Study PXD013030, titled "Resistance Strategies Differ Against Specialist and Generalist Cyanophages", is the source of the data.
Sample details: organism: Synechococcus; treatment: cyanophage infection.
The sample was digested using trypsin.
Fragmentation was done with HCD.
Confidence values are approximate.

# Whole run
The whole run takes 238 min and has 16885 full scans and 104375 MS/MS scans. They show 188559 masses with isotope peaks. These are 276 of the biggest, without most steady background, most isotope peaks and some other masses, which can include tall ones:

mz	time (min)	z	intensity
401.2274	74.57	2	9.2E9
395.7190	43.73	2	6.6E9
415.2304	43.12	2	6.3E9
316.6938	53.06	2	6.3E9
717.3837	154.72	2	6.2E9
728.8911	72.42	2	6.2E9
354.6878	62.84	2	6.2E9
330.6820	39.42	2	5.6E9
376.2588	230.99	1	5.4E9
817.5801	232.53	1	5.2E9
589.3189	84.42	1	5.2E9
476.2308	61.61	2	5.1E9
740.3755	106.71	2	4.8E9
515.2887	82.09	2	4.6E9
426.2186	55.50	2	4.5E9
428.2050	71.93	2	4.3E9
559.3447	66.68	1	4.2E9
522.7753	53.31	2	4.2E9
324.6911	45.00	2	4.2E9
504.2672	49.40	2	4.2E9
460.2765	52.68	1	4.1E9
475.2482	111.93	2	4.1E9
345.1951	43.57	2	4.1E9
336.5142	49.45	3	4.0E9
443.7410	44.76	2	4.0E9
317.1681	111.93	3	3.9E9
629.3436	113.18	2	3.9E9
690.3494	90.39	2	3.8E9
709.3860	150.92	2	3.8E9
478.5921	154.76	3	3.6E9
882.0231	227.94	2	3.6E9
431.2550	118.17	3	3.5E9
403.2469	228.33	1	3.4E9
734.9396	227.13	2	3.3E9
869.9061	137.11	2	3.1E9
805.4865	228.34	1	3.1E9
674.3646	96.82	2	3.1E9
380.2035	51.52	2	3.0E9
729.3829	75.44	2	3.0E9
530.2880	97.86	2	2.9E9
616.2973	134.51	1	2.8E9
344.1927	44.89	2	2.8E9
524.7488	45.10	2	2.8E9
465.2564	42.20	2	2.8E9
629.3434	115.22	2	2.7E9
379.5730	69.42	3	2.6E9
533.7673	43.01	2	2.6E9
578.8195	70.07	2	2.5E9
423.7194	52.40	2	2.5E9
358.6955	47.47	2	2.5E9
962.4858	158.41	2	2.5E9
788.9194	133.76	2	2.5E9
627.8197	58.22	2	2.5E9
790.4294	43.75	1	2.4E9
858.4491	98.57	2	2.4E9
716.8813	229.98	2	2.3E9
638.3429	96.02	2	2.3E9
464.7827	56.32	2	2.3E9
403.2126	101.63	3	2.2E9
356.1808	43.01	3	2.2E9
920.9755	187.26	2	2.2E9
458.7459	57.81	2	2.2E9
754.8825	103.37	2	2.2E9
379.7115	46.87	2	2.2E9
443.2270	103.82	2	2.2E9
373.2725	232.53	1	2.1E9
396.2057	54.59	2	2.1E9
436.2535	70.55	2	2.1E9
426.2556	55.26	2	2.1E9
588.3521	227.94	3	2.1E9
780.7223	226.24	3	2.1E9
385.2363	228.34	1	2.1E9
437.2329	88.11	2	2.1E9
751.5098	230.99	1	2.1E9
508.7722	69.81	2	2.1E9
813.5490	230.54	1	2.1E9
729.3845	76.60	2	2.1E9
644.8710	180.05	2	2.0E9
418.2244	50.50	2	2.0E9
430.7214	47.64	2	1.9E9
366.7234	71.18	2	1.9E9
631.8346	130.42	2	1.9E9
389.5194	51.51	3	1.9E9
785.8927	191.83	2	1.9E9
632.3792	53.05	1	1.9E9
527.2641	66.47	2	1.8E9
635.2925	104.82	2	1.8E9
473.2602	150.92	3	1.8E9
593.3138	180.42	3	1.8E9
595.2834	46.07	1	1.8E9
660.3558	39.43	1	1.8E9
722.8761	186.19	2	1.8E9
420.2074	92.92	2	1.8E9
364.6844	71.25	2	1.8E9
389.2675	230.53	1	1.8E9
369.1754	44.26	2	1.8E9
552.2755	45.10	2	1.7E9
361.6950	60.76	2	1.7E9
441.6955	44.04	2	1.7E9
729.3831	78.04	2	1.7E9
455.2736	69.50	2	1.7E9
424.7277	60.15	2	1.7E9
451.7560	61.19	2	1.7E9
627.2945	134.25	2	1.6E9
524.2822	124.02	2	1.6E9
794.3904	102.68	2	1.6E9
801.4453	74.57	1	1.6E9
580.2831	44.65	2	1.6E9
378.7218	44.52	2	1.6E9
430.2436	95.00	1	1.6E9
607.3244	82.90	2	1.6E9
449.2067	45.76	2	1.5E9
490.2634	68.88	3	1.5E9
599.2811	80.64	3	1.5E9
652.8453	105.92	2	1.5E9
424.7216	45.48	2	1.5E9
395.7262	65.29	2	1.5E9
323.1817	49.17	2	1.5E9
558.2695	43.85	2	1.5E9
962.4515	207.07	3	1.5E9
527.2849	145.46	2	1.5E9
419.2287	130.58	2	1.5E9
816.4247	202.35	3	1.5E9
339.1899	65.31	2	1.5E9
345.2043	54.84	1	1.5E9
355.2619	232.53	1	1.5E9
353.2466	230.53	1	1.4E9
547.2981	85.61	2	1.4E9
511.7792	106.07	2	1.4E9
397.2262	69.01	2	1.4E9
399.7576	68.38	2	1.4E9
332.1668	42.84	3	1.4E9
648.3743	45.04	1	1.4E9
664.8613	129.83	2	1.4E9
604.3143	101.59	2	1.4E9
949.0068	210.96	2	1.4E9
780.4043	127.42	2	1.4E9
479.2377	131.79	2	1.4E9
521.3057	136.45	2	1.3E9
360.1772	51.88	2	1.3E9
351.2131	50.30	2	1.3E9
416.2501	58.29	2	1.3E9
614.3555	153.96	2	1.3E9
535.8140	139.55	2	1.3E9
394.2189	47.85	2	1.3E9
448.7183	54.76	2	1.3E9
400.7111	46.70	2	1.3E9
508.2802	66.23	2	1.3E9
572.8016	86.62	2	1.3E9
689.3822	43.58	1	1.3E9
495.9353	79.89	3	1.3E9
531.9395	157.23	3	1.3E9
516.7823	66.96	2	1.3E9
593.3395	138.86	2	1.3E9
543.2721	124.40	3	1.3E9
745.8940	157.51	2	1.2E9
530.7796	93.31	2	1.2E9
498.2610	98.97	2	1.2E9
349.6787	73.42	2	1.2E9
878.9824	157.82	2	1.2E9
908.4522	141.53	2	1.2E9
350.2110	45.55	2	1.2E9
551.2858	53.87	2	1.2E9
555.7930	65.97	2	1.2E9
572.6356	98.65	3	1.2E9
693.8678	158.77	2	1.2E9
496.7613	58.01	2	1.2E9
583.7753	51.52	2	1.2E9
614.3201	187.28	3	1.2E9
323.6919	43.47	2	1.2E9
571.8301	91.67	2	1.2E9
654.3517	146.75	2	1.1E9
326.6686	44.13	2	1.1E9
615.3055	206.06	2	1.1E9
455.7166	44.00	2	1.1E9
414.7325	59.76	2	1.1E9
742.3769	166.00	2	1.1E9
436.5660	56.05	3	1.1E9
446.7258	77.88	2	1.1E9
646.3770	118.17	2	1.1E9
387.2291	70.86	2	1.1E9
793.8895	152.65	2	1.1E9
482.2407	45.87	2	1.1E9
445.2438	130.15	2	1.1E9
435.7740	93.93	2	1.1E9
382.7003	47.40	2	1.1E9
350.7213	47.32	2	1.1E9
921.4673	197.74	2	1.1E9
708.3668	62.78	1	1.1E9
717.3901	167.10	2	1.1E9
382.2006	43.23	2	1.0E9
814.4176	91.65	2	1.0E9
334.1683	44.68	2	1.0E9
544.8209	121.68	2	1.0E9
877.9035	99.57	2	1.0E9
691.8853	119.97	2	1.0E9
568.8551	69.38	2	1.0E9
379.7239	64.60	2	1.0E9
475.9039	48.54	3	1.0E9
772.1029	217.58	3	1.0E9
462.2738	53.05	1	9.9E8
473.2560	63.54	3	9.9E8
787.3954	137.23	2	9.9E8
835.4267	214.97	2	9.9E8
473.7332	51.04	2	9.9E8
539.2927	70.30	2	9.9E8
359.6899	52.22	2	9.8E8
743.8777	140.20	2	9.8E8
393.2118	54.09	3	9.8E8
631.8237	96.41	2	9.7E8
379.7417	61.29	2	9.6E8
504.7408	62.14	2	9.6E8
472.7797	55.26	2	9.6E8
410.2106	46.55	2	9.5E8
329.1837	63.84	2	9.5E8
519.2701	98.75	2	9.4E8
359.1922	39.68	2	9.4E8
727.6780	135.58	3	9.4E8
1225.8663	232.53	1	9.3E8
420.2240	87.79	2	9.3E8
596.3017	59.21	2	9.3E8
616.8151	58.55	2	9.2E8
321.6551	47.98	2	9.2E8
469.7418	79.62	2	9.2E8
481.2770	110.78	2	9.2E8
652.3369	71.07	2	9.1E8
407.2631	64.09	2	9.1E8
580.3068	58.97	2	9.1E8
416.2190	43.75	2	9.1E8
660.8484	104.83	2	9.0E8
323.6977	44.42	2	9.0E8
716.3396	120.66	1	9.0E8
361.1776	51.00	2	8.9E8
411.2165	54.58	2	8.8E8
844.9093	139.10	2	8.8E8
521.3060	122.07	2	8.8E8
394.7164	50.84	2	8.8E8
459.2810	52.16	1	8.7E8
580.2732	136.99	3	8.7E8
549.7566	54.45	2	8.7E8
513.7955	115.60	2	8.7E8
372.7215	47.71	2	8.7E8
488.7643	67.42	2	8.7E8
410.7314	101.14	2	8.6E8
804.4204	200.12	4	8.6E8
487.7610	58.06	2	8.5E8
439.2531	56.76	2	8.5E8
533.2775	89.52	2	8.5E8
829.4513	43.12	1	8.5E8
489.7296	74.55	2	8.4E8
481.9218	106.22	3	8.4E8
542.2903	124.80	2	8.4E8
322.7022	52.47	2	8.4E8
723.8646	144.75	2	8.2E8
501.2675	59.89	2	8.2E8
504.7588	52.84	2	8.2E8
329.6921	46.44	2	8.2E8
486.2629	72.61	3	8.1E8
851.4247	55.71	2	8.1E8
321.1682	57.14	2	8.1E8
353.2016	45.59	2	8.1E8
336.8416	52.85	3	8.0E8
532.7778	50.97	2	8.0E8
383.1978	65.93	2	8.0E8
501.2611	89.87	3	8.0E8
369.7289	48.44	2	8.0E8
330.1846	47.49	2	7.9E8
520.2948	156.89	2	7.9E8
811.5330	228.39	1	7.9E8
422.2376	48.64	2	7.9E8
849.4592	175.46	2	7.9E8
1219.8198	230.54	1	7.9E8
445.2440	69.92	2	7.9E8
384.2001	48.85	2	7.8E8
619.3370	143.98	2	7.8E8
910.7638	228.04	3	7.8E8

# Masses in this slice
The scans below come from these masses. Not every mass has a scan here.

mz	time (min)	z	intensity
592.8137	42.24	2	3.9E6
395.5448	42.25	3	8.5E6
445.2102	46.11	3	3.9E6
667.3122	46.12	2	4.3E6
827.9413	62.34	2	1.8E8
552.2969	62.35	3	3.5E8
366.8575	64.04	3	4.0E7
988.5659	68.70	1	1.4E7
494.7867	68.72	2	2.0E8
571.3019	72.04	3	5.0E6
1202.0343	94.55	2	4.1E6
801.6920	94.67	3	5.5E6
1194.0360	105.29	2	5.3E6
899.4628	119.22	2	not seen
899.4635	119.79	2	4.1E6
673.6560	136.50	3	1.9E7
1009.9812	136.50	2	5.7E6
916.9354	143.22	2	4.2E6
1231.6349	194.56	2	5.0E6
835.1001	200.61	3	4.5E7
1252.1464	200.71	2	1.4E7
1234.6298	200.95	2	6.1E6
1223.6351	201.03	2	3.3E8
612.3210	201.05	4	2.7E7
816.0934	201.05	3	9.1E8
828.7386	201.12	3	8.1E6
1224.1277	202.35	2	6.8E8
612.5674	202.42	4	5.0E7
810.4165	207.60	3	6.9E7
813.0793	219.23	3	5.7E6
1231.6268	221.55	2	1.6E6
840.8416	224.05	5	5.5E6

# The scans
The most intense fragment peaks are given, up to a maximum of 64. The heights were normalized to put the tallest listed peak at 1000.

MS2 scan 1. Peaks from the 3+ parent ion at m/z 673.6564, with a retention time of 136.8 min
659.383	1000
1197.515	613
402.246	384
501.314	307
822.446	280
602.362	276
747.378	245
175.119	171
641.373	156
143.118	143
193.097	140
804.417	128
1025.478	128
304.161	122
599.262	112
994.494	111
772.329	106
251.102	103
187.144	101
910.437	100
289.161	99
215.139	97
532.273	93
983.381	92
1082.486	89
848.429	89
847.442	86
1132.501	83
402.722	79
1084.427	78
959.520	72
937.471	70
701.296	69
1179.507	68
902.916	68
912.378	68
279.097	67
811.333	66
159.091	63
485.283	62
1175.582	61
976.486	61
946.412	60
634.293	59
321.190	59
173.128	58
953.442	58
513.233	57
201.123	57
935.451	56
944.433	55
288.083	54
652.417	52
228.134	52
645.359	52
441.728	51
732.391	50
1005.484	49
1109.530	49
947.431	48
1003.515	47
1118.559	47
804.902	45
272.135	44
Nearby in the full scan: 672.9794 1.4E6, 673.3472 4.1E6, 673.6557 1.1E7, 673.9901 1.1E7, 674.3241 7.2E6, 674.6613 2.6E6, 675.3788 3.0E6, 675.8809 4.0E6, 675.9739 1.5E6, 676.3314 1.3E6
Fragment annotation: [(173.128, "int. TV-CO"), (175.119, "y1"), (187.144, "a2"), (201.123, "int. TV"), (215.139, "b2"), (228.134, "int. LN"), (251.102, "int. DY-CO"), (272.135, "y2-NH3"), (279.097, "int. DY"), (288.083, "int. DGD"), (289.161, "y2"), (321.190, "y6-H2O^2+"), (402.246, "y3"), (402.722, "y7-H2O^2+"), (485.283, "b4"), (501.314, "y4"), (513.233, "b8^2+"), (599.262, "b10^2+"), (602.362, "y5"), (641.373, "y6-H2O"), (659.383, "y6"), (747.378, "b6"), (822.446, "y7"), (902.916, "y15^2+"), (910.437, "b7"), (937.471, "y8"), (944.433, "y16-H2O^2+"), (953.442, "y16^2+"), (976.486, "y9-H2O"), (994.494, "y9"), (1082.486, "b9"), (1109.530, "y10"), (1179.507, "b10-H2O"), (1197.515, "b10")]
Peptide: LTNRFDYDGDYGTVLNR - 0.99

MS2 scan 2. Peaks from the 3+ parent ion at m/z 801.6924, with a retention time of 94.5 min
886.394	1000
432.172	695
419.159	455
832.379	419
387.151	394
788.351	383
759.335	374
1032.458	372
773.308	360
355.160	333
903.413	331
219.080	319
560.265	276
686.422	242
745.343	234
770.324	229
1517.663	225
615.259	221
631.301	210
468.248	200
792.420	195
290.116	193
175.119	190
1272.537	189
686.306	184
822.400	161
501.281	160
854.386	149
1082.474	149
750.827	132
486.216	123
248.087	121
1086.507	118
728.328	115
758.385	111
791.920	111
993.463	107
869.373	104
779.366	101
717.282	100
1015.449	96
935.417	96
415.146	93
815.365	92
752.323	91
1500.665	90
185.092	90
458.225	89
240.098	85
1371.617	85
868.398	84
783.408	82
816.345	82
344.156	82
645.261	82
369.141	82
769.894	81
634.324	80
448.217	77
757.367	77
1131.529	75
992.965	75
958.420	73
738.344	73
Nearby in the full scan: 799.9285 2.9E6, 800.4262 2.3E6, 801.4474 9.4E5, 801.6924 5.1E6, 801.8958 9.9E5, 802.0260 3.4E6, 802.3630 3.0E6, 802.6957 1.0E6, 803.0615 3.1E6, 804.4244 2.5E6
Fragment annotation: [(185.092, "int. PS"), (219.080, "b2"), (248.087, "y2"), (290.116, "b3"), (344.156, "int. ASNA"), (355.160, "b4-CH4SO"), (387.151, "int. PSSD"), (415.146, "y4-NH3"), (419.159, "b4"), (432.172, "y4"), (468.248, "int. PEQL"), (486.216, "int. PSSDV"), (560.265, "y5"), (615.259, "y12-NH3^2+"), (631.301, "y6"), (645.261, "b6"), (728.328, "y7-NH3"), (745.343, "y7"), (750.827, "y15-NH3^2+"), (759.335, "y15^2+"), (773.308, "b7"), (815.365, "y8-NH3"), (822.400, "b8-CH4SO"), (832.379, "y8"), (868.398, "b8-H2O"), (869.373, "b8-NH3"), (886.394, "b8"), (903.413, "y9"), (935.417, "y18-H2O^2+"), (992.965, "y19^2+"), (993.463, "y19^2+ isotope"), (1032.458, "y10"), (1131.529, "y11"), (1272.537, "b12"), (1371.617, "b13"), (1500.665, "b14"), (1517.663, "y15")]
Peptide: AM[+15.9949]AEPEQLPSSDVEASNAKPSND - 0.99

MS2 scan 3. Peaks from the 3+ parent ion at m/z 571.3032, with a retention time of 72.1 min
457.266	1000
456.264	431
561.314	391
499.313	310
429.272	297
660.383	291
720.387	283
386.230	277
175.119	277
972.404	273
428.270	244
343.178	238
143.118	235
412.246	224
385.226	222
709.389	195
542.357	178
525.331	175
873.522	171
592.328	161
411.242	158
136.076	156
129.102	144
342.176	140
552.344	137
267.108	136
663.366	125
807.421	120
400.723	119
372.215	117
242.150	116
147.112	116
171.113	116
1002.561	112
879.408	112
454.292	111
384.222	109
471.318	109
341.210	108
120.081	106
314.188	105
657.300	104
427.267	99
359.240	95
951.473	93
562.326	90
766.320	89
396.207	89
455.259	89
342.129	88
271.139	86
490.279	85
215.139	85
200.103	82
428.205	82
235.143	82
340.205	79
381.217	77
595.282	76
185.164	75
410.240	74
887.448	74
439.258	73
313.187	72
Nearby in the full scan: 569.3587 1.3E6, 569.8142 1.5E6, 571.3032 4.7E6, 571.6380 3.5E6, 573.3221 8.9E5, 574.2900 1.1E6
Fragment annotation: [(129.102, "y1-H2O"), (147.112, "y1"), (372.215, "b7-H2O^2+"), (381.217, "b7^2+"), (400.723, "b8-H2O^2+"), (490.279, "b4"), (561.314, "b5"), (592.328, "y6"), (660.383, "b6"), (663.366, "y7"), (720.387, "y8"), (807.421, "y9"), (951.473, "y11")]
Peptide: [+57.0215]-HPVVAVTGSSGAGTSTVK - 0.55; else H[+57.0215]PVVAVTGSSGAGTSTVK - 0.15
Same sequence; the site is what is uncertain.

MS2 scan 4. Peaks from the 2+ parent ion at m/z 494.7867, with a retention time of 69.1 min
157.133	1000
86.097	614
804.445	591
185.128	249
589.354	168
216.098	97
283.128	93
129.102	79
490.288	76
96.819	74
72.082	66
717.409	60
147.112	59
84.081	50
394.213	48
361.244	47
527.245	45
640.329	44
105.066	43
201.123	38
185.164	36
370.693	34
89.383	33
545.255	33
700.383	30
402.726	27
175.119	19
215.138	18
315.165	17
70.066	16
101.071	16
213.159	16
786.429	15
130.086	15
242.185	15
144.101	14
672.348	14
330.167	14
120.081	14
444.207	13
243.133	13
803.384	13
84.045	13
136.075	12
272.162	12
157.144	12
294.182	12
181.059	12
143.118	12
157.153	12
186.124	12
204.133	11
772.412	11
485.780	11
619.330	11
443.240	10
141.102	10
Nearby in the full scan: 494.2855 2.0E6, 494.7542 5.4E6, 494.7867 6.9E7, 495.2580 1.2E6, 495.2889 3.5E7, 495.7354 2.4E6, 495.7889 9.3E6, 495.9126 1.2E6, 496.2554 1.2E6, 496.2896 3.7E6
Fragment annotation: [(72.082, "Imm-V"), (84.045, "Imm-E-H2O"), (84.081, "Imm-K-NH3"), (86.097, "Imm-L/I"), (101.071, "Imm-Q"), (129.102, "y1-H2O"), (130.086, "y1-NH3"), (147.112, "y1"), (157.133, "a2"), (185.128, "b2"), (201.123, "int. IS"), (215.138, "int. TI"), (216.098, "int. SQ"), (242.185, "y2-H2O"), (272.162, "b3"), (315.165, "int. SQV"), (330.167, "int. VET"), (361.244, "y3"), (394.213, "y7-NH3^2+"), (402.726, "y7^2+"), (444.207, "int. SQVE"), (485.780, "prec-H2O^2+"), (490.288, "y4"), (589.354, "y5"), (700.383, "y6-NH3"), (717.409, "y6"), (786.429, "y7-H2O"), (804.445, "y7")]
Peptide: AISQVETIK - 0.99

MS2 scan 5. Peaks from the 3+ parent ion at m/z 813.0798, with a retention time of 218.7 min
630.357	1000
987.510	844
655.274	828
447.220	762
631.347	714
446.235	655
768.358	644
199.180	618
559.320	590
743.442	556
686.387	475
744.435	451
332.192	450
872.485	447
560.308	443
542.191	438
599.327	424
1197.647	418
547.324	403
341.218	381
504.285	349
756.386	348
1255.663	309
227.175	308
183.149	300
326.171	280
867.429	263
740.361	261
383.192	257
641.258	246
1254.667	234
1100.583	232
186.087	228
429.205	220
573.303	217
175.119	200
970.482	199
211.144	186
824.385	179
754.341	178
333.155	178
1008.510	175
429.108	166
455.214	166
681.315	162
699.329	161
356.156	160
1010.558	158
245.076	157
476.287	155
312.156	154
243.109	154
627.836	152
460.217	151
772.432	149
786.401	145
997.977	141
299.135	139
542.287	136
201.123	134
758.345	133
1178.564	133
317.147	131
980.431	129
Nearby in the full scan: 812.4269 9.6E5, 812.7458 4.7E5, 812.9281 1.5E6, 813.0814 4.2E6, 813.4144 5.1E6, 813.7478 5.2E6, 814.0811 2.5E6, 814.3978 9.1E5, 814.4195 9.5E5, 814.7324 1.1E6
Fragment annotation: [(183.149, "int. PL-CO"), (186.087, "int. GQ"), (199.180, "a2"), (201.123, "int. VT"), (211.144, "int. PL"), (227.175, "b2"), (245.076, "int. DE"), (317.147, "int. TGGT"), (326.171, "int. PLD"), (332.192, "y3"), (341.218, "b3"), (383.192, "int. GPLD"), (429.108, "int. NYC[+47.9847]"), (429.205, "y4-NH3"), (446.235, "y4"), (455.214, "int. PLDE"), (476.287, "a4"), (504.285, "b4"), (542.191, "int. INYC[+47.9847]"), (542.287, "y5-NH3"), (559.320, "y5"), (599.327, "y11^2+"), (627.836, "y12^2+"), (630.357, "y6"), (655.274, "b5"), (740.361, "a6"), (743.442, "y7"), (768.358, "b6"), (867.429, "b7"), (872.485, "y8"), (970.482, "y9-NH3"), (987.510, "y9"), (1100.583, "y10"), (1197.647, "y11"), (1254.667, "y12"), (1255.663, "y12 isotope")]
Peptide: LINYC[+47.9847]LVTGGTGPLDELAINGQK - 0.90

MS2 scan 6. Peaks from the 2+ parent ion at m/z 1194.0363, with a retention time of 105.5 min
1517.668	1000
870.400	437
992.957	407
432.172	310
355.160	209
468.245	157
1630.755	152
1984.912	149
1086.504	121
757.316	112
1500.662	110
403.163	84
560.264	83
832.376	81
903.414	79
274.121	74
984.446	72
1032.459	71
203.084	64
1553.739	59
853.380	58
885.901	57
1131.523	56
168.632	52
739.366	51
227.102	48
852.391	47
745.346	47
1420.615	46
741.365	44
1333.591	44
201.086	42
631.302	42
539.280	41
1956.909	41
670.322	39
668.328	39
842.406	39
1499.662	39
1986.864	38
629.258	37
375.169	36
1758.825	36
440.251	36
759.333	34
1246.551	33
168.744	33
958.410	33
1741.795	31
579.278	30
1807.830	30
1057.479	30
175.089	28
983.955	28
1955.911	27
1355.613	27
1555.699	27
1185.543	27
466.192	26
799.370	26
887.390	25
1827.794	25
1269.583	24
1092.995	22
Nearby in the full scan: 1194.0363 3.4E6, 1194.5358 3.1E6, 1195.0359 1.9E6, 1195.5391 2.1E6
Relative to scan 2, the neutral mass is about 16.00 Da lighter. Shared peaks include that scan's y7, y8, y9, y10, y11, y15, y15^2+ and y19^2+. Shifted by that mass: that scan's b2 to 203.084, b3 to 274.121, b4 to 403.163, b6 to 629.258, b7 to 757.316.
Fragment annotation: [(175.089, "a2"), (201.086, "int. AE"), (203.084, "b2"), (227.102, "int. EP"), (274.121, "b3"), (355.160, "int. PEQ"), (375.169, "a4"), (403.163, "b4"), (432.172, "y4"), (468.245, "int. PEQL"), (560.264, "y5"), (629.258, "b6"), (631.302, "y6"), (745.346, "y7"), (757.316, "b7"), (759.333, "y15^2+"), (832.376, "y8"), (842.406, "a8"), (852.391, "b8-H2O"), (853.380, "b8-NH3"), (870.400, "b8"), (903.414, "y9"), (983.955, "y19-H2O^2+"), (984.446, "y19-NH3^2+"), (992.957, "y19^2+"), (1032.459, "y10"), (1057.479, "y20^2+"), (1092.995, "y21^2+"), (1131.523, "y11"), (1246.551, "y12"), (1333.591, "y13"), (1355.613, "b13"), (1420.615, "y14"), (1499.662, "y15-H2O"), (1517.668, "y15"), (1555.699, "b15"), (1630.755, "y16"), (1741.795, "y17-NH3"), (1827.794, "b18"), (1955.911, "b19"), (1956.909, "b19 isotope"), (1984.912, "y19")]
Peptide: AMAEPEQLPSSDVEASNAKPSND - 0.99

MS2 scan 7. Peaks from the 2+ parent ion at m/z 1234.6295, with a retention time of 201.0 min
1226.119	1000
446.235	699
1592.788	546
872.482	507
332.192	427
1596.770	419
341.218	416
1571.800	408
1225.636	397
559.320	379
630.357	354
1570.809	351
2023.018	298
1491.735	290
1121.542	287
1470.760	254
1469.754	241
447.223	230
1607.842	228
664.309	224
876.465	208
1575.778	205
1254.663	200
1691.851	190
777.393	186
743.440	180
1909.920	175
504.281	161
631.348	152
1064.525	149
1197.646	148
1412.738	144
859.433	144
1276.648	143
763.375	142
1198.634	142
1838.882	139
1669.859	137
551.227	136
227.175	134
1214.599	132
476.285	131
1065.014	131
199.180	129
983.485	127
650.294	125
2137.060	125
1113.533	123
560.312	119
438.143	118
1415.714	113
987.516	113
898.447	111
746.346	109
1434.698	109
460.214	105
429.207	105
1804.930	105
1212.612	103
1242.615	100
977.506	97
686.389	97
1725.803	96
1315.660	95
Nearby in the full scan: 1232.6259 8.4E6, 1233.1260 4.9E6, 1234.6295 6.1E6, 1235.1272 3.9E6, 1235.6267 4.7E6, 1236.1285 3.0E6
Fragment annotation: no assignments
Peptide: no reliable match

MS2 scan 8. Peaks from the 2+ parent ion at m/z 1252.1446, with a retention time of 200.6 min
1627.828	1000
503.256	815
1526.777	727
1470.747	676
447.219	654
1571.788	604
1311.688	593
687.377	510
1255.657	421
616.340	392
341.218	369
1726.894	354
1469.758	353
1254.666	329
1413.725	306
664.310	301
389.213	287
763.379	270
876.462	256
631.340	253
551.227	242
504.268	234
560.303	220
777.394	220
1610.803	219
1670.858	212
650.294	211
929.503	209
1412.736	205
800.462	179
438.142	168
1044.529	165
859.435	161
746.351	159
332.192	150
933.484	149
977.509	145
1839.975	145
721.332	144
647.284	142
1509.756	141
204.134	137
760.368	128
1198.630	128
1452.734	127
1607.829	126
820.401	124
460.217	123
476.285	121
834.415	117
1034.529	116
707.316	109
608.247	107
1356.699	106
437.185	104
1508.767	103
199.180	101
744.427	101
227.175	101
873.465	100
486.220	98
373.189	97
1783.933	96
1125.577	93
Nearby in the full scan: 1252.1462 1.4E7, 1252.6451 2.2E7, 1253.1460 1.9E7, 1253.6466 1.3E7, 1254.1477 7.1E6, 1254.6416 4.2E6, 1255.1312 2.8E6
Fragment annotation: no assignments
Peptide: no peptide assigned

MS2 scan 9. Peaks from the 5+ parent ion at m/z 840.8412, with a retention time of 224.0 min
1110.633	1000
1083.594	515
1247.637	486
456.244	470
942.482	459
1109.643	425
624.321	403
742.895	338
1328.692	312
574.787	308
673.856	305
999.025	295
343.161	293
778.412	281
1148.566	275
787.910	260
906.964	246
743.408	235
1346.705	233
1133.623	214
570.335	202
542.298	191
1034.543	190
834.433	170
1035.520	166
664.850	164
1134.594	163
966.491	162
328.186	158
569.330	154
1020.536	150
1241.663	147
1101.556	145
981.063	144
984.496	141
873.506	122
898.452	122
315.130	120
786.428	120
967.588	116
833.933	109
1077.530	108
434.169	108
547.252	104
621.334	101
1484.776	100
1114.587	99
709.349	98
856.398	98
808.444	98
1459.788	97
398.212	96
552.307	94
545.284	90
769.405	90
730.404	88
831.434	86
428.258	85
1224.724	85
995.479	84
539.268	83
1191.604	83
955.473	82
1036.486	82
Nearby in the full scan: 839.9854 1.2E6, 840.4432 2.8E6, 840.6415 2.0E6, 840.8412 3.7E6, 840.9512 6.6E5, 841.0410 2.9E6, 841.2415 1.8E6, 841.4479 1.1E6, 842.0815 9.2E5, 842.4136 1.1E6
Fragment annotation: [(315.130, "int. ADQ"), (328.186, "int. VID"), (343.161, "int. SGTP"), (398.212, "y3"), (456.244, "b4"), (539.268, "b10^2+"), (542.298, "y9^2+"), (545.284, "y4"), (552.307, "b5-NH3"), (569.330, "b5"), (570.335, "b5 isotope"), (574.787, "b11^2+"), (621.334, "y11^2+"), (624.321, "b12^2+"), (664.850, "y12^2+"), (673.856, "b13^2+"), (730.404, "b14^2+"), (742.895, "y14^2+"), (769.405, "y6-NH3"), (778.412, "y15^2+"), (786.428, "y6"), (787.910, "b15^2+"), (833.933, "y16-NH3^2+"), (834.433, "y16-NH3^2+ isotope"), (898.452, "y17-NH3^2+"), (906.964, "y17^2+"), (942.482, "y18^2+"), (999.025, "y19^2+"), (1034.543, "y20^2+"), (1077.530, "b10"), (1083.594, "y9"), (1101.556, "b21^2+"), (1148.566, "b11"), (1191.604, "y23^2+"), (1241.663, "y11"), (1247.637, "b12"), (1328.692, "y12"), (1346.705, "b13"), (1459.788, "b14"), (1484.776, "y14")]
Peptide: VINELDGHAQAVVIDIEADQAIAEQAGVSGTPTVQLFHNK at M+2 - 0.90

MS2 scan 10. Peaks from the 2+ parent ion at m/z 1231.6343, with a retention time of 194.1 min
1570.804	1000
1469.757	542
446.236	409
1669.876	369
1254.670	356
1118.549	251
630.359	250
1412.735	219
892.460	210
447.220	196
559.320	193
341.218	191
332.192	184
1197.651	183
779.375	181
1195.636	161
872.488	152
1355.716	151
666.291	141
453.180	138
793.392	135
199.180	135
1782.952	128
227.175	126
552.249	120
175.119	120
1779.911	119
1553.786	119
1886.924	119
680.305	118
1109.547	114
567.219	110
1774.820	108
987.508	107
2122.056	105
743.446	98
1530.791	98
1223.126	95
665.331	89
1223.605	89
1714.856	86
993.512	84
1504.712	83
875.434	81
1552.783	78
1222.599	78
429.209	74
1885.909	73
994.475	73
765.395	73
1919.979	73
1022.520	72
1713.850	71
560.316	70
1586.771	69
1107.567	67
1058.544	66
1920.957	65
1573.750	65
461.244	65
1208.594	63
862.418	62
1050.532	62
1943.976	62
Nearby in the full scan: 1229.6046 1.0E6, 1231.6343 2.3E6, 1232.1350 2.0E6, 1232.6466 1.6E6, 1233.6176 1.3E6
Fragment annotation: no assignments
Peptide: unknown

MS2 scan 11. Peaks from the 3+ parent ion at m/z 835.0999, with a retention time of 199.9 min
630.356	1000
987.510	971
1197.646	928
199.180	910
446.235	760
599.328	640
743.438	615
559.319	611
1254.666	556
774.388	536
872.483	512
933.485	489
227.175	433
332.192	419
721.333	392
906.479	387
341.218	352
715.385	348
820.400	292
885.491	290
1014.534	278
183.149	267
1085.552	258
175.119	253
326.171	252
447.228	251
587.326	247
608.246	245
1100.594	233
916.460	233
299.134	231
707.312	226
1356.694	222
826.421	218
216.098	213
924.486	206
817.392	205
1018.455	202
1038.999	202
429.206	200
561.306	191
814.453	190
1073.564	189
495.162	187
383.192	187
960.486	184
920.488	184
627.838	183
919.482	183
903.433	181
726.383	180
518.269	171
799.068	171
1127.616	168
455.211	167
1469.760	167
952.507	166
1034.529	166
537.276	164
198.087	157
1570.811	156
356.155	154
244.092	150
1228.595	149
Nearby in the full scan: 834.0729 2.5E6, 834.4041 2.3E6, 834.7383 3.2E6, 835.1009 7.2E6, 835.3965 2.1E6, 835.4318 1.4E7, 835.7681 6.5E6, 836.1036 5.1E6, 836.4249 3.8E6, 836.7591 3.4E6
Fragment annotation: no assignments
Peptide: not identified

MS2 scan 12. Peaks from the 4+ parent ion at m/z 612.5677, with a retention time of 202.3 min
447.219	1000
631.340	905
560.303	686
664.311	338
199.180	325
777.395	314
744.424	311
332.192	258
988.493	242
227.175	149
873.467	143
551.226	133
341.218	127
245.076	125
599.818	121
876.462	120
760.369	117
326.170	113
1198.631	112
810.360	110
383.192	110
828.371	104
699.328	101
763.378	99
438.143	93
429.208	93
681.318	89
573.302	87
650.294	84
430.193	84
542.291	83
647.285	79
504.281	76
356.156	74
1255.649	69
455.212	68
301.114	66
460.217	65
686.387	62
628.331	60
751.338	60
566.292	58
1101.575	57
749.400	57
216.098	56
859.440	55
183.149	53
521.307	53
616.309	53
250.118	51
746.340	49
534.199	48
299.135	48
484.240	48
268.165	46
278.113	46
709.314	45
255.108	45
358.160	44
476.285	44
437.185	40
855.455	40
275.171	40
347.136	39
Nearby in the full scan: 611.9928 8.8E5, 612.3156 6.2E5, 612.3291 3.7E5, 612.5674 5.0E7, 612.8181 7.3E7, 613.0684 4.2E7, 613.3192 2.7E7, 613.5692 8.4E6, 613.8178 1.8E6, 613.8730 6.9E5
Against scan 5, the neutral mass is about 10.02 Da heavier. Shared peaks include scan 5's b2, b3, b4 and y3.
Fragment annotation: [(199.180, "a2"), (216.098, "int. TGG"), (227.175, "b2"), (245.076, "int. DE"), (250.118, "int. NY-CO"), (268.165, "int. GPL"), (275.171, "y2"), (278.113, "int. NY"), (301.114, "int. N[+0.9840]GQ"), (326.170, "int. PLD"), (332.192, "y3"), (341.218, "b3"), (358.160, "int. LDE"), (383.192, "int. GPLD"), (429.208, "y4-H2O"), (430.193, "y4-NH3"), (437.185, "int. YC[+57.0215]L"), (438.143, "int. NYC[+57.0215]"), (447.219, "y4"), (455.212, "int. PLDE"), (476.285, "a4"), (504.281, "b4"), (542.291, "y10-H2O^2+"), (551.226, "int. INYC[+57.0215]"), (560.303, "y5"), (599.818, "y11^2+"), (628.331, "y12^2+"), (631.340, "y6"), (647.285, "b5-NH3"), (664.311, "b5"), (744.424, "y7"), (749.400, "a6"), (760.369, "b6-NH3"), (777.395, "b6"), (855.455, "y8-H2O"), (859.440, "b7-NH3"), (873.467, "y8"), (876.462, "b7"), (988.493, "y9"), (1101.575, "y10"), (1198.631, "y11"), (1255.649, "y12")]
Peptide: LINYC[+57.0215]LVTGGTGPLDELAIN[+0.9840]GQK - 0.99

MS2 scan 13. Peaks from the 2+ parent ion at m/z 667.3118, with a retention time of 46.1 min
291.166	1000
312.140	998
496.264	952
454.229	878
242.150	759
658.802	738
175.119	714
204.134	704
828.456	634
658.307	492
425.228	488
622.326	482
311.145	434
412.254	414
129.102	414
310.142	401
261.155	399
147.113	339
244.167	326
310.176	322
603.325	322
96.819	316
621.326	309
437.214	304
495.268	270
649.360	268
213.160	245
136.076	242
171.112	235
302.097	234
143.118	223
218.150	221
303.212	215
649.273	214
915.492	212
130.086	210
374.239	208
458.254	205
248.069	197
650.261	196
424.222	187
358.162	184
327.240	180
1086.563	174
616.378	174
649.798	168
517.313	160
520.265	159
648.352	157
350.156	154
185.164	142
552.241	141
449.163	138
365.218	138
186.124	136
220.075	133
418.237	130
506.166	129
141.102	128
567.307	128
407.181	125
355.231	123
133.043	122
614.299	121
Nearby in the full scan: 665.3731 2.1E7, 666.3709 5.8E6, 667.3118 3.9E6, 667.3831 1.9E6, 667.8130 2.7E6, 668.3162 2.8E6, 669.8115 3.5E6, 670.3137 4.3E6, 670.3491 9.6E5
Fragment annotation: [(129.102, "y1-H2O"), (130.086, "y1-NH3"), (133.043, "a1"), (147.113, "y1"), (220.075, "a2"), (248.069, "b2"), (303.212, "y2"), (418.237, "y3"), (458.254, "y8^2+"), (506.166, "b5"), (517.313, "y4"), (616.378, "y5"), (658.307, "prec-H2O^2+"), (658.802, "prec-NH3^2+"), (828.456, "y7"), (915.492, "y8"), (1086.563, "y10")]
Peptide: C[+57.0215]SGNSPDVVDRK - 0.99

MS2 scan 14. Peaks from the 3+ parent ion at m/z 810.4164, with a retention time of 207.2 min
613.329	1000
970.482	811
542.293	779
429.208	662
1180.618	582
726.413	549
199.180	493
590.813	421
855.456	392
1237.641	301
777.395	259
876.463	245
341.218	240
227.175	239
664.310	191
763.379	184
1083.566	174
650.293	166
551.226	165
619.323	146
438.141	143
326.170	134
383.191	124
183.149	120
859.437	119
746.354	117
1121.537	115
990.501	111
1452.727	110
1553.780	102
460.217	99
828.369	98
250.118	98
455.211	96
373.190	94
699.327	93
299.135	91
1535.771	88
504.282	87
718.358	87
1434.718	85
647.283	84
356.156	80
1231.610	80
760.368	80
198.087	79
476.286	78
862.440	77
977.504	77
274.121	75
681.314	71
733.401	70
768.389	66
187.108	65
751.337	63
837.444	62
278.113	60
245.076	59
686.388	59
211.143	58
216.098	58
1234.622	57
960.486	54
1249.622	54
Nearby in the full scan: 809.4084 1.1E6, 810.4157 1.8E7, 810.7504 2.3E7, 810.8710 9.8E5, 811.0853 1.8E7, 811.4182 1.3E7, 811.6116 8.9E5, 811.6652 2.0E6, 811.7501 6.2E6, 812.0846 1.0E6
Relative to scan 5, this peptide measures about 7.99 Da lighter. Shared peaks include scan 5's b2, b3 and b4.
Fragment annotation: [(183.149, "int. PL-CO"), (198.087, "int. TGG-H2O"), (199.180, "a2"), (211.143, "int. PL"), (216.098, "int. TGG"), (227.175, "b2"), (245.076, "int. DE"), (250.118, "int. NY-CO"), (274.121, "int. C[+57.0215]L"), (278.113, "int. NY"), (326.170, "int. PLD"), (341.218, "b3"), (373.190, "int. C[+57.0215]LV"), (383.191, "int. GPLD"), (429.208, "y4"), (438.141, "int. NYC[+57.0215]"), (455.211, "int. PLDE"), (476.286, "a4"), (504.282, "b4"), (542.293, "y5"), (551.226, "int. INYC[+57.0215]"), (590.813, "y11^2+"), (613.329, "y6"), (619.323, "y12^2+"), (647.283, "b5-NH3"), (664.310, "b5"), (718.358, "y15-NH3^2+"), (726.413, "y7"), (760.368, "b6-NH3"), (768.389, "y16-H2O^2+"), (777.395, "b6"), (837.444, "y8-H2O"), (855.456, "y8"), (859.437, "b7-NH3"), (876.463, "b7"), (960.486, "b8-NH3"), (970.482, "y9"), (977.504, "b8"), (1083.566, "y10"), (1180.618, "y11"), (1231.610, "b12-H2O"), (1237.641, "y12"), (1249.622, "b12"), (1434.718, "y15-H2O"), (1452.727, "y15"), (1535.771, "y16-H2O"), (1553.780, "y16")]
Peptide: LINYC[+57.0215]LVTGGTGPLDELAIN[-17.0265]GQK - 0.60; else LINYC[+57.0215]LVTGGTGPLDELAINGQ[-17.0265]K - 0.15
Same sequence; the site is what is uncertain.

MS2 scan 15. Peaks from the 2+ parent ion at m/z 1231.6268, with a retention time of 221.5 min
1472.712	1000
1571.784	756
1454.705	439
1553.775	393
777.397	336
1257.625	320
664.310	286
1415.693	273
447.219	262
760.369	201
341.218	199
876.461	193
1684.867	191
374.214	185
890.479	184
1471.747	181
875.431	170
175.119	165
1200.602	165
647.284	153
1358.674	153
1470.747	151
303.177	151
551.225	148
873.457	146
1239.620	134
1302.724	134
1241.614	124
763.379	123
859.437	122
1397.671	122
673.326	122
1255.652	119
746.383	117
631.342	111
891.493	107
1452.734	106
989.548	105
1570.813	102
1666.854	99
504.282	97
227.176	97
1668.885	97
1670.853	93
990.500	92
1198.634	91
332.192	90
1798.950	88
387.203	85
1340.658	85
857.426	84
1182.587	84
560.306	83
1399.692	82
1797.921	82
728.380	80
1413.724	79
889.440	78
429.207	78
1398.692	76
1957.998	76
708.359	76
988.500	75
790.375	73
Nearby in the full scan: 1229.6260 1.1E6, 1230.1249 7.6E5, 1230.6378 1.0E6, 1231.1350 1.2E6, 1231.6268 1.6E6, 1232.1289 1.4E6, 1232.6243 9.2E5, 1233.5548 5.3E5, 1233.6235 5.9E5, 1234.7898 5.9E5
Fragment annotation: [(227.176, "b2"), (332.192, "y3"), (341.218, "b3"), (429.207, "y4-NH3"), (504.282, "b4"), (647.284, "b5-NH3"), (664.310, "b5"), (760.369, "b6-NH3"), (777.397, "b6"), (859.437, "b7-NH3"), (876.461, "b7"), (1798.950, "y18")]
Peptide: LINYC[+57.0215]LVTGGTGP[+15.9949]LDELAINGQK - 0.30

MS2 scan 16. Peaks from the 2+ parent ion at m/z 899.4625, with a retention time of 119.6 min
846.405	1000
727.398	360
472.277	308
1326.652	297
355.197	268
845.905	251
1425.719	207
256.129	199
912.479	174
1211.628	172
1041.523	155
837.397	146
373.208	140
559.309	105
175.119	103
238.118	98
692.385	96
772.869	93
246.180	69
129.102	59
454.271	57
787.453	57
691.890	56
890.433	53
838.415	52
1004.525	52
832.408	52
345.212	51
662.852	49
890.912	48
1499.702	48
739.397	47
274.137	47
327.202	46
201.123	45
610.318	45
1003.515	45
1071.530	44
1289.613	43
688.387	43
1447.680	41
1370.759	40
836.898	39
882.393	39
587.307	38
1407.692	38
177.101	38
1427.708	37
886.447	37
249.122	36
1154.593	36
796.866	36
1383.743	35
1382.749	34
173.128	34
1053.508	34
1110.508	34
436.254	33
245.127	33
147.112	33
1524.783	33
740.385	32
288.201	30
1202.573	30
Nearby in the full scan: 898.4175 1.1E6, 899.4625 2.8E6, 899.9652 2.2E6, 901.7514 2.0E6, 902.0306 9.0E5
Fragment annotation: [(173.128, "int. TV-CO"), (201.123, "int. TV"), (246.180, "y2"), (256.129, "b3-H2O"), (274.137, "b3"), (345.212, "a4"), (355.197, "b4-H2O"), (373.208, "b4"), (454.271, "b5-H2O"), (472.277, "b5"), (559.309, "y5"), (587.307, "b6"), (610.318, "int. PASPEK"), (727.398, "y7"), (739.397, "b8-H2O"), (832.408, "b17-NH3^2+"), (838.415, "y8-NH3"), (886.447, "b9"), (912.479, "y9"), (1041.523, "y10"), (1053.508, "b11-H2O"), (1071.530, "b11"), (1154.593, "y11"), (1211.628, "y12"), (1326.652, "b14"), (1407.692, "y14-H2O"), (1425.719, "y14"), (1524.783, "y15")]
Peptide: ATTVVDGLEGQPASPEKV - 0.99

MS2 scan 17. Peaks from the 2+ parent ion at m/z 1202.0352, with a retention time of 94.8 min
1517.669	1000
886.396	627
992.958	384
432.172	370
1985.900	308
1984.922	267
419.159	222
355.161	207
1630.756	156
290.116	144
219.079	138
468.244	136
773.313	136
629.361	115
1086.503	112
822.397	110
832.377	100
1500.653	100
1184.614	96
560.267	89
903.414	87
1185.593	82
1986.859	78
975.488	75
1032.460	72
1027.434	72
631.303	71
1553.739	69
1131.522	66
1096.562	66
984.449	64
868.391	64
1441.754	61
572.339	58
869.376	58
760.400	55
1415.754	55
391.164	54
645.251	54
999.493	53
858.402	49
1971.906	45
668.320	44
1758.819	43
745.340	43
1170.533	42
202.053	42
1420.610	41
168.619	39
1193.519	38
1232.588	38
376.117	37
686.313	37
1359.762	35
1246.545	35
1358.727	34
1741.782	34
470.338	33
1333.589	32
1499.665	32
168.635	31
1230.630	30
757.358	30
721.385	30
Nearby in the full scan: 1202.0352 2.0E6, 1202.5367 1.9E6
Same neutral mass as scan 2, at another charge and at about the same time. Recurring here: scan 2's y6, y7, y8, y9, y10, y11, y15 and y19^2+.
Fragment annotation: [(219.079, "b2"), (290.116, "b3"), (355.161, "b4-CH4SO"), (391.164, "a4"), (419.159, "b4"), (432.172, "y4"), (468.244, "int. PEQL"), (560.267, "y5"), (631.303, "y6"), (645.251, "b6"), (745.340, "y7"), (773.313, "b7"), (822.397, "b8-CH4SO"), (832.377, "y8"), (858.402, "a8"), (868.391, "b8-H2O"), (869.376, "b8-NH3"), (886.396, "b8"), (903.414, "y9"), (984.449, "y19-NH3^2+"), (992.958, "y19^2+"), (1032.460, "y10"), (1131.522, "y11"), (1193.519, "prec-NH3^2+"), (1246.545, "y12"), (1333.589, "y13"), (1420.610, "y14"), (1499.665, "y15-H2O"), (1500.653, "b14"), (1517.669, "y15"), (1630.756, "y16"), (1741.782, "y17-NH3"), (1758.819, "y17"), (1971.906, "b19"), (1984.922, "y19")]
Peptide: AM[+15.9949]AEPEQLPSSDVEASNAKPSND - 0.99

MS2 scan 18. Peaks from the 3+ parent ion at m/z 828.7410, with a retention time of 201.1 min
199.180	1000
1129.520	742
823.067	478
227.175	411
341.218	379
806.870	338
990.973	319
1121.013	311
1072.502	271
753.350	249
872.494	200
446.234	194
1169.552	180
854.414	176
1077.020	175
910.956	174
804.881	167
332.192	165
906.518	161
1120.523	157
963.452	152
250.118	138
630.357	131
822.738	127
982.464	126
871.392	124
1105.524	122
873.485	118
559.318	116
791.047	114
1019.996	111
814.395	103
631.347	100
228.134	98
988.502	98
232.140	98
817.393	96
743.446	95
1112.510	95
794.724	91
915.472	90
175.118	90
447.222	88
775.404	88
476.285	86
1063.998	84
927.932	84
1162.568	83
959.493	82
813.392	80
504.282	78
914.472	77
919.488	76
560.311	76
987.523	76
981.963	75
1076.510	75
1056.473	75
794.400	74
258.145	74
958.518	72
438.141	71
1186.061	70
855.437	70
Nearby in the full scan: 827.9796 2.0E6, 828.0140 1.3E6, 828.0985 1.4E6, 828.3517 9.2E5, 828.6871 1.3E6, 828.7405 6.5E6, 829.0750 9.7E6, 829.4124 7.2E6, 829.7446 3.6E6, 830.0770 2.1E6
Relative to scan 12, this peptide measures about 36.96 Da heavier. Recurring here: scan 12's b2, b3, b4 and y3.
Fragment annotation: [(199.180, "a2"), (227.175, "b2"), (228.134, "int. IN"), (258.145, "y2-NH3"), (332.192, "y3"), (341.218, "b3"), (438.141, "int. NYC[+57.0215]"), (446.234, "y4"), (476.285, "a4"), (504.282, "b4"), (559.318, "y5"), (630.357, "y6"), (743.446, "y7"), (753.350, "y21^3+"), (791.047, "y22^3+"), (804.881, "y16^2+"), (822.738, "prec-H2O^3+"), (823.067, "prec-NH3^3+"), (854.414, "y17^2+"), (872.494, "y8"), (910.956, "y18^2+"), (959.493, "b8-H2O"), (981.963, "y19-H2O^2+"), (982.464, "y19-NH3^2+"), (990.973, "y19^2+"), (1063.998, "y20-NH3^2+"), (1072.502, "y20^2+"), (1120.523, "y10-H2O"), (1121.013, "y21-NH3^2+"), (1129.520, "y21^2+"), (1186.061, "y22^2+")]
Peptide: LINYC[+57.0215]LVTGGTGPLDELAINGQK and a calcium ion in place of two protons (+37.947 Da), position not fixed by the fragments - 0.90

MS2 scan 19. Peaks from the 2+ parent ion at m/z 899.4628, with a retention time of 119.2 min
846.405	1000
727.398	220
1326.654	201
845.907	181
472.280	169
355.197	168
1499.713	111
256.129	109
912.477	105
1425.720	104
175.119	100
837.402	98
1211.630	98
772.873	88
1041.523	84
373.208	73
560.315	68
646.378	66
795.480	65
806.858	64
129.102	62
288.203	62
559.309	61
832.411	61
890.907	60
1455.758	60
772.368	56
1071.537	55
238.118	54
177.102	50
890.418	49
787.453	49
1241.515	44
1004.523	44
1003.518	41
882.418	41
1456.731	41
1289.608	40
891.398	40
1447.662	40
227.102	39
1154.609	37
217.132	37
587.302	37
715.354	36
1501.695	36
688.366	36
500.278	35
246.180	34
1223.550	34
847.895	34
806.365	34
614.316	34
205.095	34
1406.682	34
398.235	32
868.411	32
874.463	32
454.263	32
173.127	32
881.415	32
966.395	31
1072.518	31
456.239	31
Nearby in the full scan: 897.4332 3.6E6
Same precursor as scan 16 and at about the same time. Recurring here: scan 16's y2, y5, y7, y9, y10, y11, y12 and y14.
Fragment annotation: [(246.180, "y2"), (256.129, "b3-H2O"), (355.197, "b4-H2O"), (373.208, "b4"), (454.263, "b5-H2O"), (472.280, "b5"), (559.309, "y5"), (587.302, "b6"), (727.398, "y7"), (832.411, "b17-NH3^2+"), (912.477, "y9"), (1041.523, "y10"), (1071.537, "b11"), (1154.609, "y11"), (1211.630, "y12"), (1326.654, "b14"), (1406.682, "b15-NH3"), (1425.720, "y14")]
Peptide: ATTVVDGLEGQPASPEKV - 0.99

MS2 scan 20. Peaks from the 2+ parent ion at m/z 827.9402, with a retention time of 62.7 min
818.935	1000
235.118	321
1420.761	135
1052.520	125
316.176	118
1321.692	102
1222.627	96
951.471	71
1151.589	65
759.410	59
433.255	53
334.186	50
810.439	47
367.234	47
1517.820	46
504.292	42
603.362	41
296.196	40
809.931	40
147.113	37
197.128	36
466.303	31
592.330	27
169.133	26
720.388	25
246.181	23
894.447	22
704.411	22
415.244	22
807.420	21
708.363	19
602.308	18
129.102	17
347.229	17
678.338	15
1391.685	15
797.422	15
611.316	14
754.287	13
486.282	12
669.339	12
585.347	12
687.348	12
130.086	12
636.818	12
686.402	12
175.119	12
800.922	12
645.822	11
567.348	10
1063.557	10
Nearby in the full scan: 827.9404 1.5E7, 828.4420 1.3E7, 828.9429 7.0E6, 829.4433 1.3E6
Fragment annotation: [(129.102, "y1-H2O"), (130.086, "y1-NH3"), (147.113, "y1"), (169.133, "int. PV-CO"), (197.128, "int. PV"), (235.118, "b2"), (246.181, "y2"), (296.196, "int. PVV"), (316.176, "b3-H2O"), (334.186, "b3"), (347.229, "y3"), (367.234, "int. PVVA"), (415.244, "b4-H2O"), (433.255, "b4"), (466.303, "int. PVVAV"), (486.282, "b5-H2O"), (504.292, "b5"), (567.348, "int. PVVAVT"), (585.347, "b6-H2O"), (592.330, "y6"), (602.308, "b14-H2O^2+"), (603.362, "b6"), (611.316, "b14^2+"), (645.822, "b15-H2O^2+"), (686.402, "b7-H2O"), (704.411, "b7"), (720.388, "y8"), (759.410, "y17^2+"), (807.420, "y9"), (818.935, "prec-H2O^2+"), (894.447, "y10"), (951.471, "y11"), (1052.520, "y12"), (1063.557, "b12"), (1151.589, "y13"), (1222.627, "y14"), (1321.692, "y15"), (1391.685, "b16-H2O"), (1420.761, "y16"), (1517.820, "y17")]
Peptide: HPVVAVTGSSGAGTSTVK - 0.99

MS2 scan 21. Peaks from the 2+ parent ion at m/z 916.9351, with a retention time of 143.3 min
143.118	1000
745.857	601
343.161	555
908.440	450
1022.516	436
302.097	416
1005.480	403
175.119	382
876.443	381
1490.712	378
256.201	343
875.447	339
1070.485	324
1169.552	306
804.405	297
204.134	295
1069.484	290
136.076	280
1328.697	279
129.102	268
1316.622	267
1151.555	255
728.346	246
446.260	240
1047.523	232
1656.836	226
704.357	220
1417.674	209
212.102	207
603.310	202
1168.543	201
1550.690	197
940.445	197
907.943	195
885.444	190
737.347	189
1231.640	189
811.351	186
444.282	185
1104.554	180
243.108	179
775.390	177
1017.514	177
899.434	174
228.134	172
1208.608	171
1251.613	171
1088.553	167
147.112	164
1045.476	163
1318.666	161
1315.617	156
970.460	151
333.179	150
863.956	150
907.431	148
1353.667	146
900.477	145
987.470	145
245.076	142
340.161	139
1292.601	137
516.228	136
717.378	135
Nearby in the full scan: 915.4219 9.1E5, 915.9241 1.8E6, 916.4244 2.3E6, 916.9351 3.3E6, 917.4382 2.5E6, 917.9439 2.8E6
Fragment annotation: [(129.102, "y1-H2O"), (143.118, "a1"), (147.112, "y1"), (204.134, "y2"), (212.102, "int. PN"), (228.134, "b2"), (243.108, "int. NQ"), (333.179, "y3"), (340.161, "int. PNQ"), (343.161, "b3"), (446.260, "y4"), (717.378, "y7"), (737.347, "y14-NH3^2+"), (745.857, "y14^2+"), (804.405, "y8"), (811.351, "b7"), (875.447, "y9"), (1005.480, "y10-NH3"), (1022.516, "y10"), (1151.555, "y11"), (1490.712, "y14")]
Peptide: [+57.0215]-IGDPNQEFASAAELEGK - 0.75

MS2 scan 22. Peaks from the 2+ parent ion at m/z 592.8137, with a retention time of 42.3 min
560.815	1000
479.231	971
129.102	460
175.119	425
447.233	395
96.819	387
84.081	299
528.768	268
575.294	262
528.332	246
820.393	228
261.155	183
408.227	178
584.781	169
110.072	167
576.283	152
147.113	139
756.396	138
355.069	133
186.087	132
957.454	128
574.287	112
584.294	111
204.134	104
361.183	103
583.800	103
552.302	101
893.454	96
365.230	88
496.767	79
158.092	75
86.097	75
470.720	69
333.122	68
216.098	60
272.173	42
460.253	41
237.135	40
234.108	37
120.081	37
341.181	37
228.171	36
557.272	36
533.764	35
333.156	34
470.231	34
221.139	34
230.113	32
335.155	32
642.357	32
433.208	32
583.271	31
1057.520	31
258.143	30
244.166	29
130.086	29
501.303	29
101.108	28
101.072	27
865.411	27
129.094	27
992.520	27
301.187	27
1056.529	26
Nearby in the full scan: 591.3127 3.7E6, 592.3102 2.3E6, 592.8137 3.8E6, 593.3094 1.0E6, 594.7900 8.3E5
Fragment annotation: [(84.081, "Imm-K-NH3"), (101.108, "a1"), (110.072, "Imm-H"), (158.092, "y1-NH3"), (175.119, "y1"), (228.171, "b2"), (361.183, "y3"), (365.230, "b3"), (447.233, "y8-CH4SO^2+"), (460.253, "y4"), (470.231, "y8-H2O^2+"), (470.720, "y8-NH3^2+"), (479.231, "y8^2+"), (496.767, "y9-CH4SO^2+"), (528.768, "y9^2+"), (560.815, "prec-CH4SO^2+"), (583.800, "prec-H2O^2+"), (584.294, "prec-NH3^2+"), (642.357, "y6-CH4SO"), (756.396, "y7-CH4SO"), (820.393, "y7"), (893.454, "y8-CH4SO"), (957.454, "y8"), (992.520, "y9-CH4SO"), (1056.529, "y9")]
Peptide: KVHNM[+15.9949]VVGER - 0.99

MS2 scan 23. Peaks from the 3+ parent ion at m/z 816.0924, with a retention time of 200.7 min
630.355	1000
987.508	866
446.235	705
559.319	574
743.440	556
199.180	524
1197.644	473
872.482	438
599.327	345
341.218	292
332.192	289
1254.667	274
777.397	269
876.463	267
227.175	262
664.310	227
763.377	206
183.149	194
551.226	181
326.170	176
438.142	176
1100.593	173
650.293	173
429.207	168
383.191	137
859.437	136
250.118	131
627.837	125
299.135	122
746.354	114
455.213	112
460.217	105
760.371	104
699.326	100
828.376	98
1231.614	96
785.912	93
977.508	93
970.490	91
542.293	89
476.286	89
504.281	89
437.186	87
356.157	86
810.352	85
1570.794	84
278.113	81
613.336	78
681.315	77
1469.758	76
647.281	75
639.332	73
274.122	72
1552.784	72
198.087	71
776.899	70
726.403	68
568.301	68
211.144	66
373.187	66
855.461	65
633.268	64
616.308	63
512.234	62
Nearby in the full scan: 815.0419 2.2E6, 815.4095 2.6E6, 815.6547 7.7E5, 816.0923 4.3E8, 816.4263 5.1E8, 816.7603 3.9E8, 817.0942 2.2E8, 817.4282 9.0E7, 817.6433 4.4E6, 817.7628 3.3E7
Compared with scan 12, the neutral mass is about 0.99 Da lighter. Recurring here: scan 12's b2, b3, b4, b5, b6, b7 and y3. Shifted by that mass: scan 12's y4 to 446.235, y5 to 559.319, y6 to 630.355, y7 to 743.440, y8 to 872.482.
Fragment annotation: [(183.149, "int. PL-CO"), (199.180, "a2"), (211.144, "int. PL"), (227.175, "b2"), (250.118, "int. NY-CO"), (274.122, "int. C[+57.0215]L"), (278.113, "int. NY"), (326.170, "int. PLD"), (332.192, "y3"), (341.218, "b3"), (373.187, "int. C[+57.0215]LV"), (383.191, "int. GPLD"), (429.207, "y4-NH3"), (437.186, "int. YC[+57.0215]L"), (438.142, "int. NYC[+57.0215]"), (446.235, "y4"), (455.213, "int. PLDE"), (476.286, "a4"), (504.281, "b4"), (542.293, "y5-NH3"), (551.226, "int. INYC[+57.0215]"), (559.319, "y5"), (568.301, "int. PLDEL"), (599.327, "y11^2+"), (613.336, "y6-NH3"), (627.837, "y12^2+"), (630.355, "y6"), (639.332, "int. PLDELA"), (647.281, "b5-NH3"), (664.310, "b5"), (743.440, "y7"), (760.371, "b6-NH3"), (776.899, "y16-H2O^2+"), (777.397, "b6"), (785.912, "y16^2+"), (855.461, "y8-NH3"), (859.437, "b7-NH3"), (872.482, "y8"), (876.463, "b7"), (970.490, "y9-NH3"), (977.508, "b8"), (987.508, "y9"), (1100.593, "y10"), (1197.644, "y11"), (1231.614, "b12-H2O"), (1254.667, "y12"), (1469.758, "y15"), (1552.784, "y16-H2O"), (1570.794, "y16")]
Peptide: LINYC[+57.0215]LVTGGTGPLDELAINGQK - 0.99

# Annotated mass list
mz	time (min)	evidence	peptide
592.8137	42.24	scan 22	KVHNM[+15.9949]VVGER
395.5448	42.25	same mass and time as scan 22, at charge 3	KVHNM[+15.9949]VVGER
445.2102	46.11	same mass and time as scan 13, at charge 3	C[+57.0215]SGNSPDVVDRK
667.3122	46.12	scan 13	C[+57.0215]SGNSPDVVDRK
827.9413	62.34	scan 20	HPVVAVTGSSGAGTSTVK
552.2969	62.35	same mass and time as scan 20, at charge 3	HPVVAVTGSSGAGTSTVK
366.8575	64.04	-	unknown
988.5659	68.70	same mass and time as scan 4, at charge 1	AISQVETIK
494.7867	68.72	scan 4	AISQVETIK
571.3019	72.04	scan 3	[+57.0215]-HPVVAVTGSSGAGTSTVK (uncertain)
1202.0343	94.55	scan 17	AM[+15.9949]AEPEQLPSSDVEASNAKPSND
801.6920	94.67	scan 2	AM[+15.9949]AEPEQLPSSDVEASNAKPSND
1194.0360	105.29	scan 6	AMAEPEQLPSSDVEASNAKPSND
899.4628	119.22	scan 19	ATTVVDGLEGQPASPEKV
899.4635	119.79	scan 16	ATTVVDGLEGQPASPEKV
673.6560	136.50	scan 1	LTNRFDYDGDYGTVLNR
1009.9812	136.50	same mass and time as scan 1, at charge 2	LTNRFDYDGDYGTVLNR
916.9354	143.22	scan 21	[+57.0215]-IGDPNQEFASAAELEGK (uncertain)
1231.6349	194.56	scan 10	unknown
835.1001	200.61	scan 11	unknown
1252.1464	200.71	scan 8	unknown
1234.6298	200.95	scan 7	unknown
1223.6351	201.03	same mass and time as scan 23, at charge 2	LINYC[+57.0215]LVTGGTGPLDELAINGQK
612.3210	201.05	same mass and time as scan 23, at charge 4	LINYC[+57.0215]LVTGGTGPLDELAINGQK
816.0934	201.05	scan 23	LINYC[+57.0215]LVTGGTGPLDELAINGQK
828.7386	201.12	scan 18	LINYC[+57.0215]LVTGGTGPLDELAINGQK + a calcium ion in place of two protons (+37.947 Da) (site open)
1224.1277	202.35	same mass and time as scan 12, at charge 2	LINYC[+57.0215]LVTGGTGPLDELAIN[+0.9840]GQK
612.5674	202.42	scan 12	LINYC[+57.0215]LVTGGTGPLDELAIN[+0.9840]GQK
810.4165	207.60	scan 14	LINYC[+57.0215]LVTGGTGPLDELAIN[-17.0265]GQK (uncertain)
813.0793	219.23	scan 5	LINYC[+47.9847]LVTGGTGPLDELAINGQK
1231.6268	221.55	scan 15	LINYC[+57.0215]LVTGGTGP[+15.9949]LDELAINGQK (only a guess)
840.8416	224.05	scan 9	VINELDGHAQAVVIDIEADQAIAEQAGVSGTPTVQLFHNK at M+2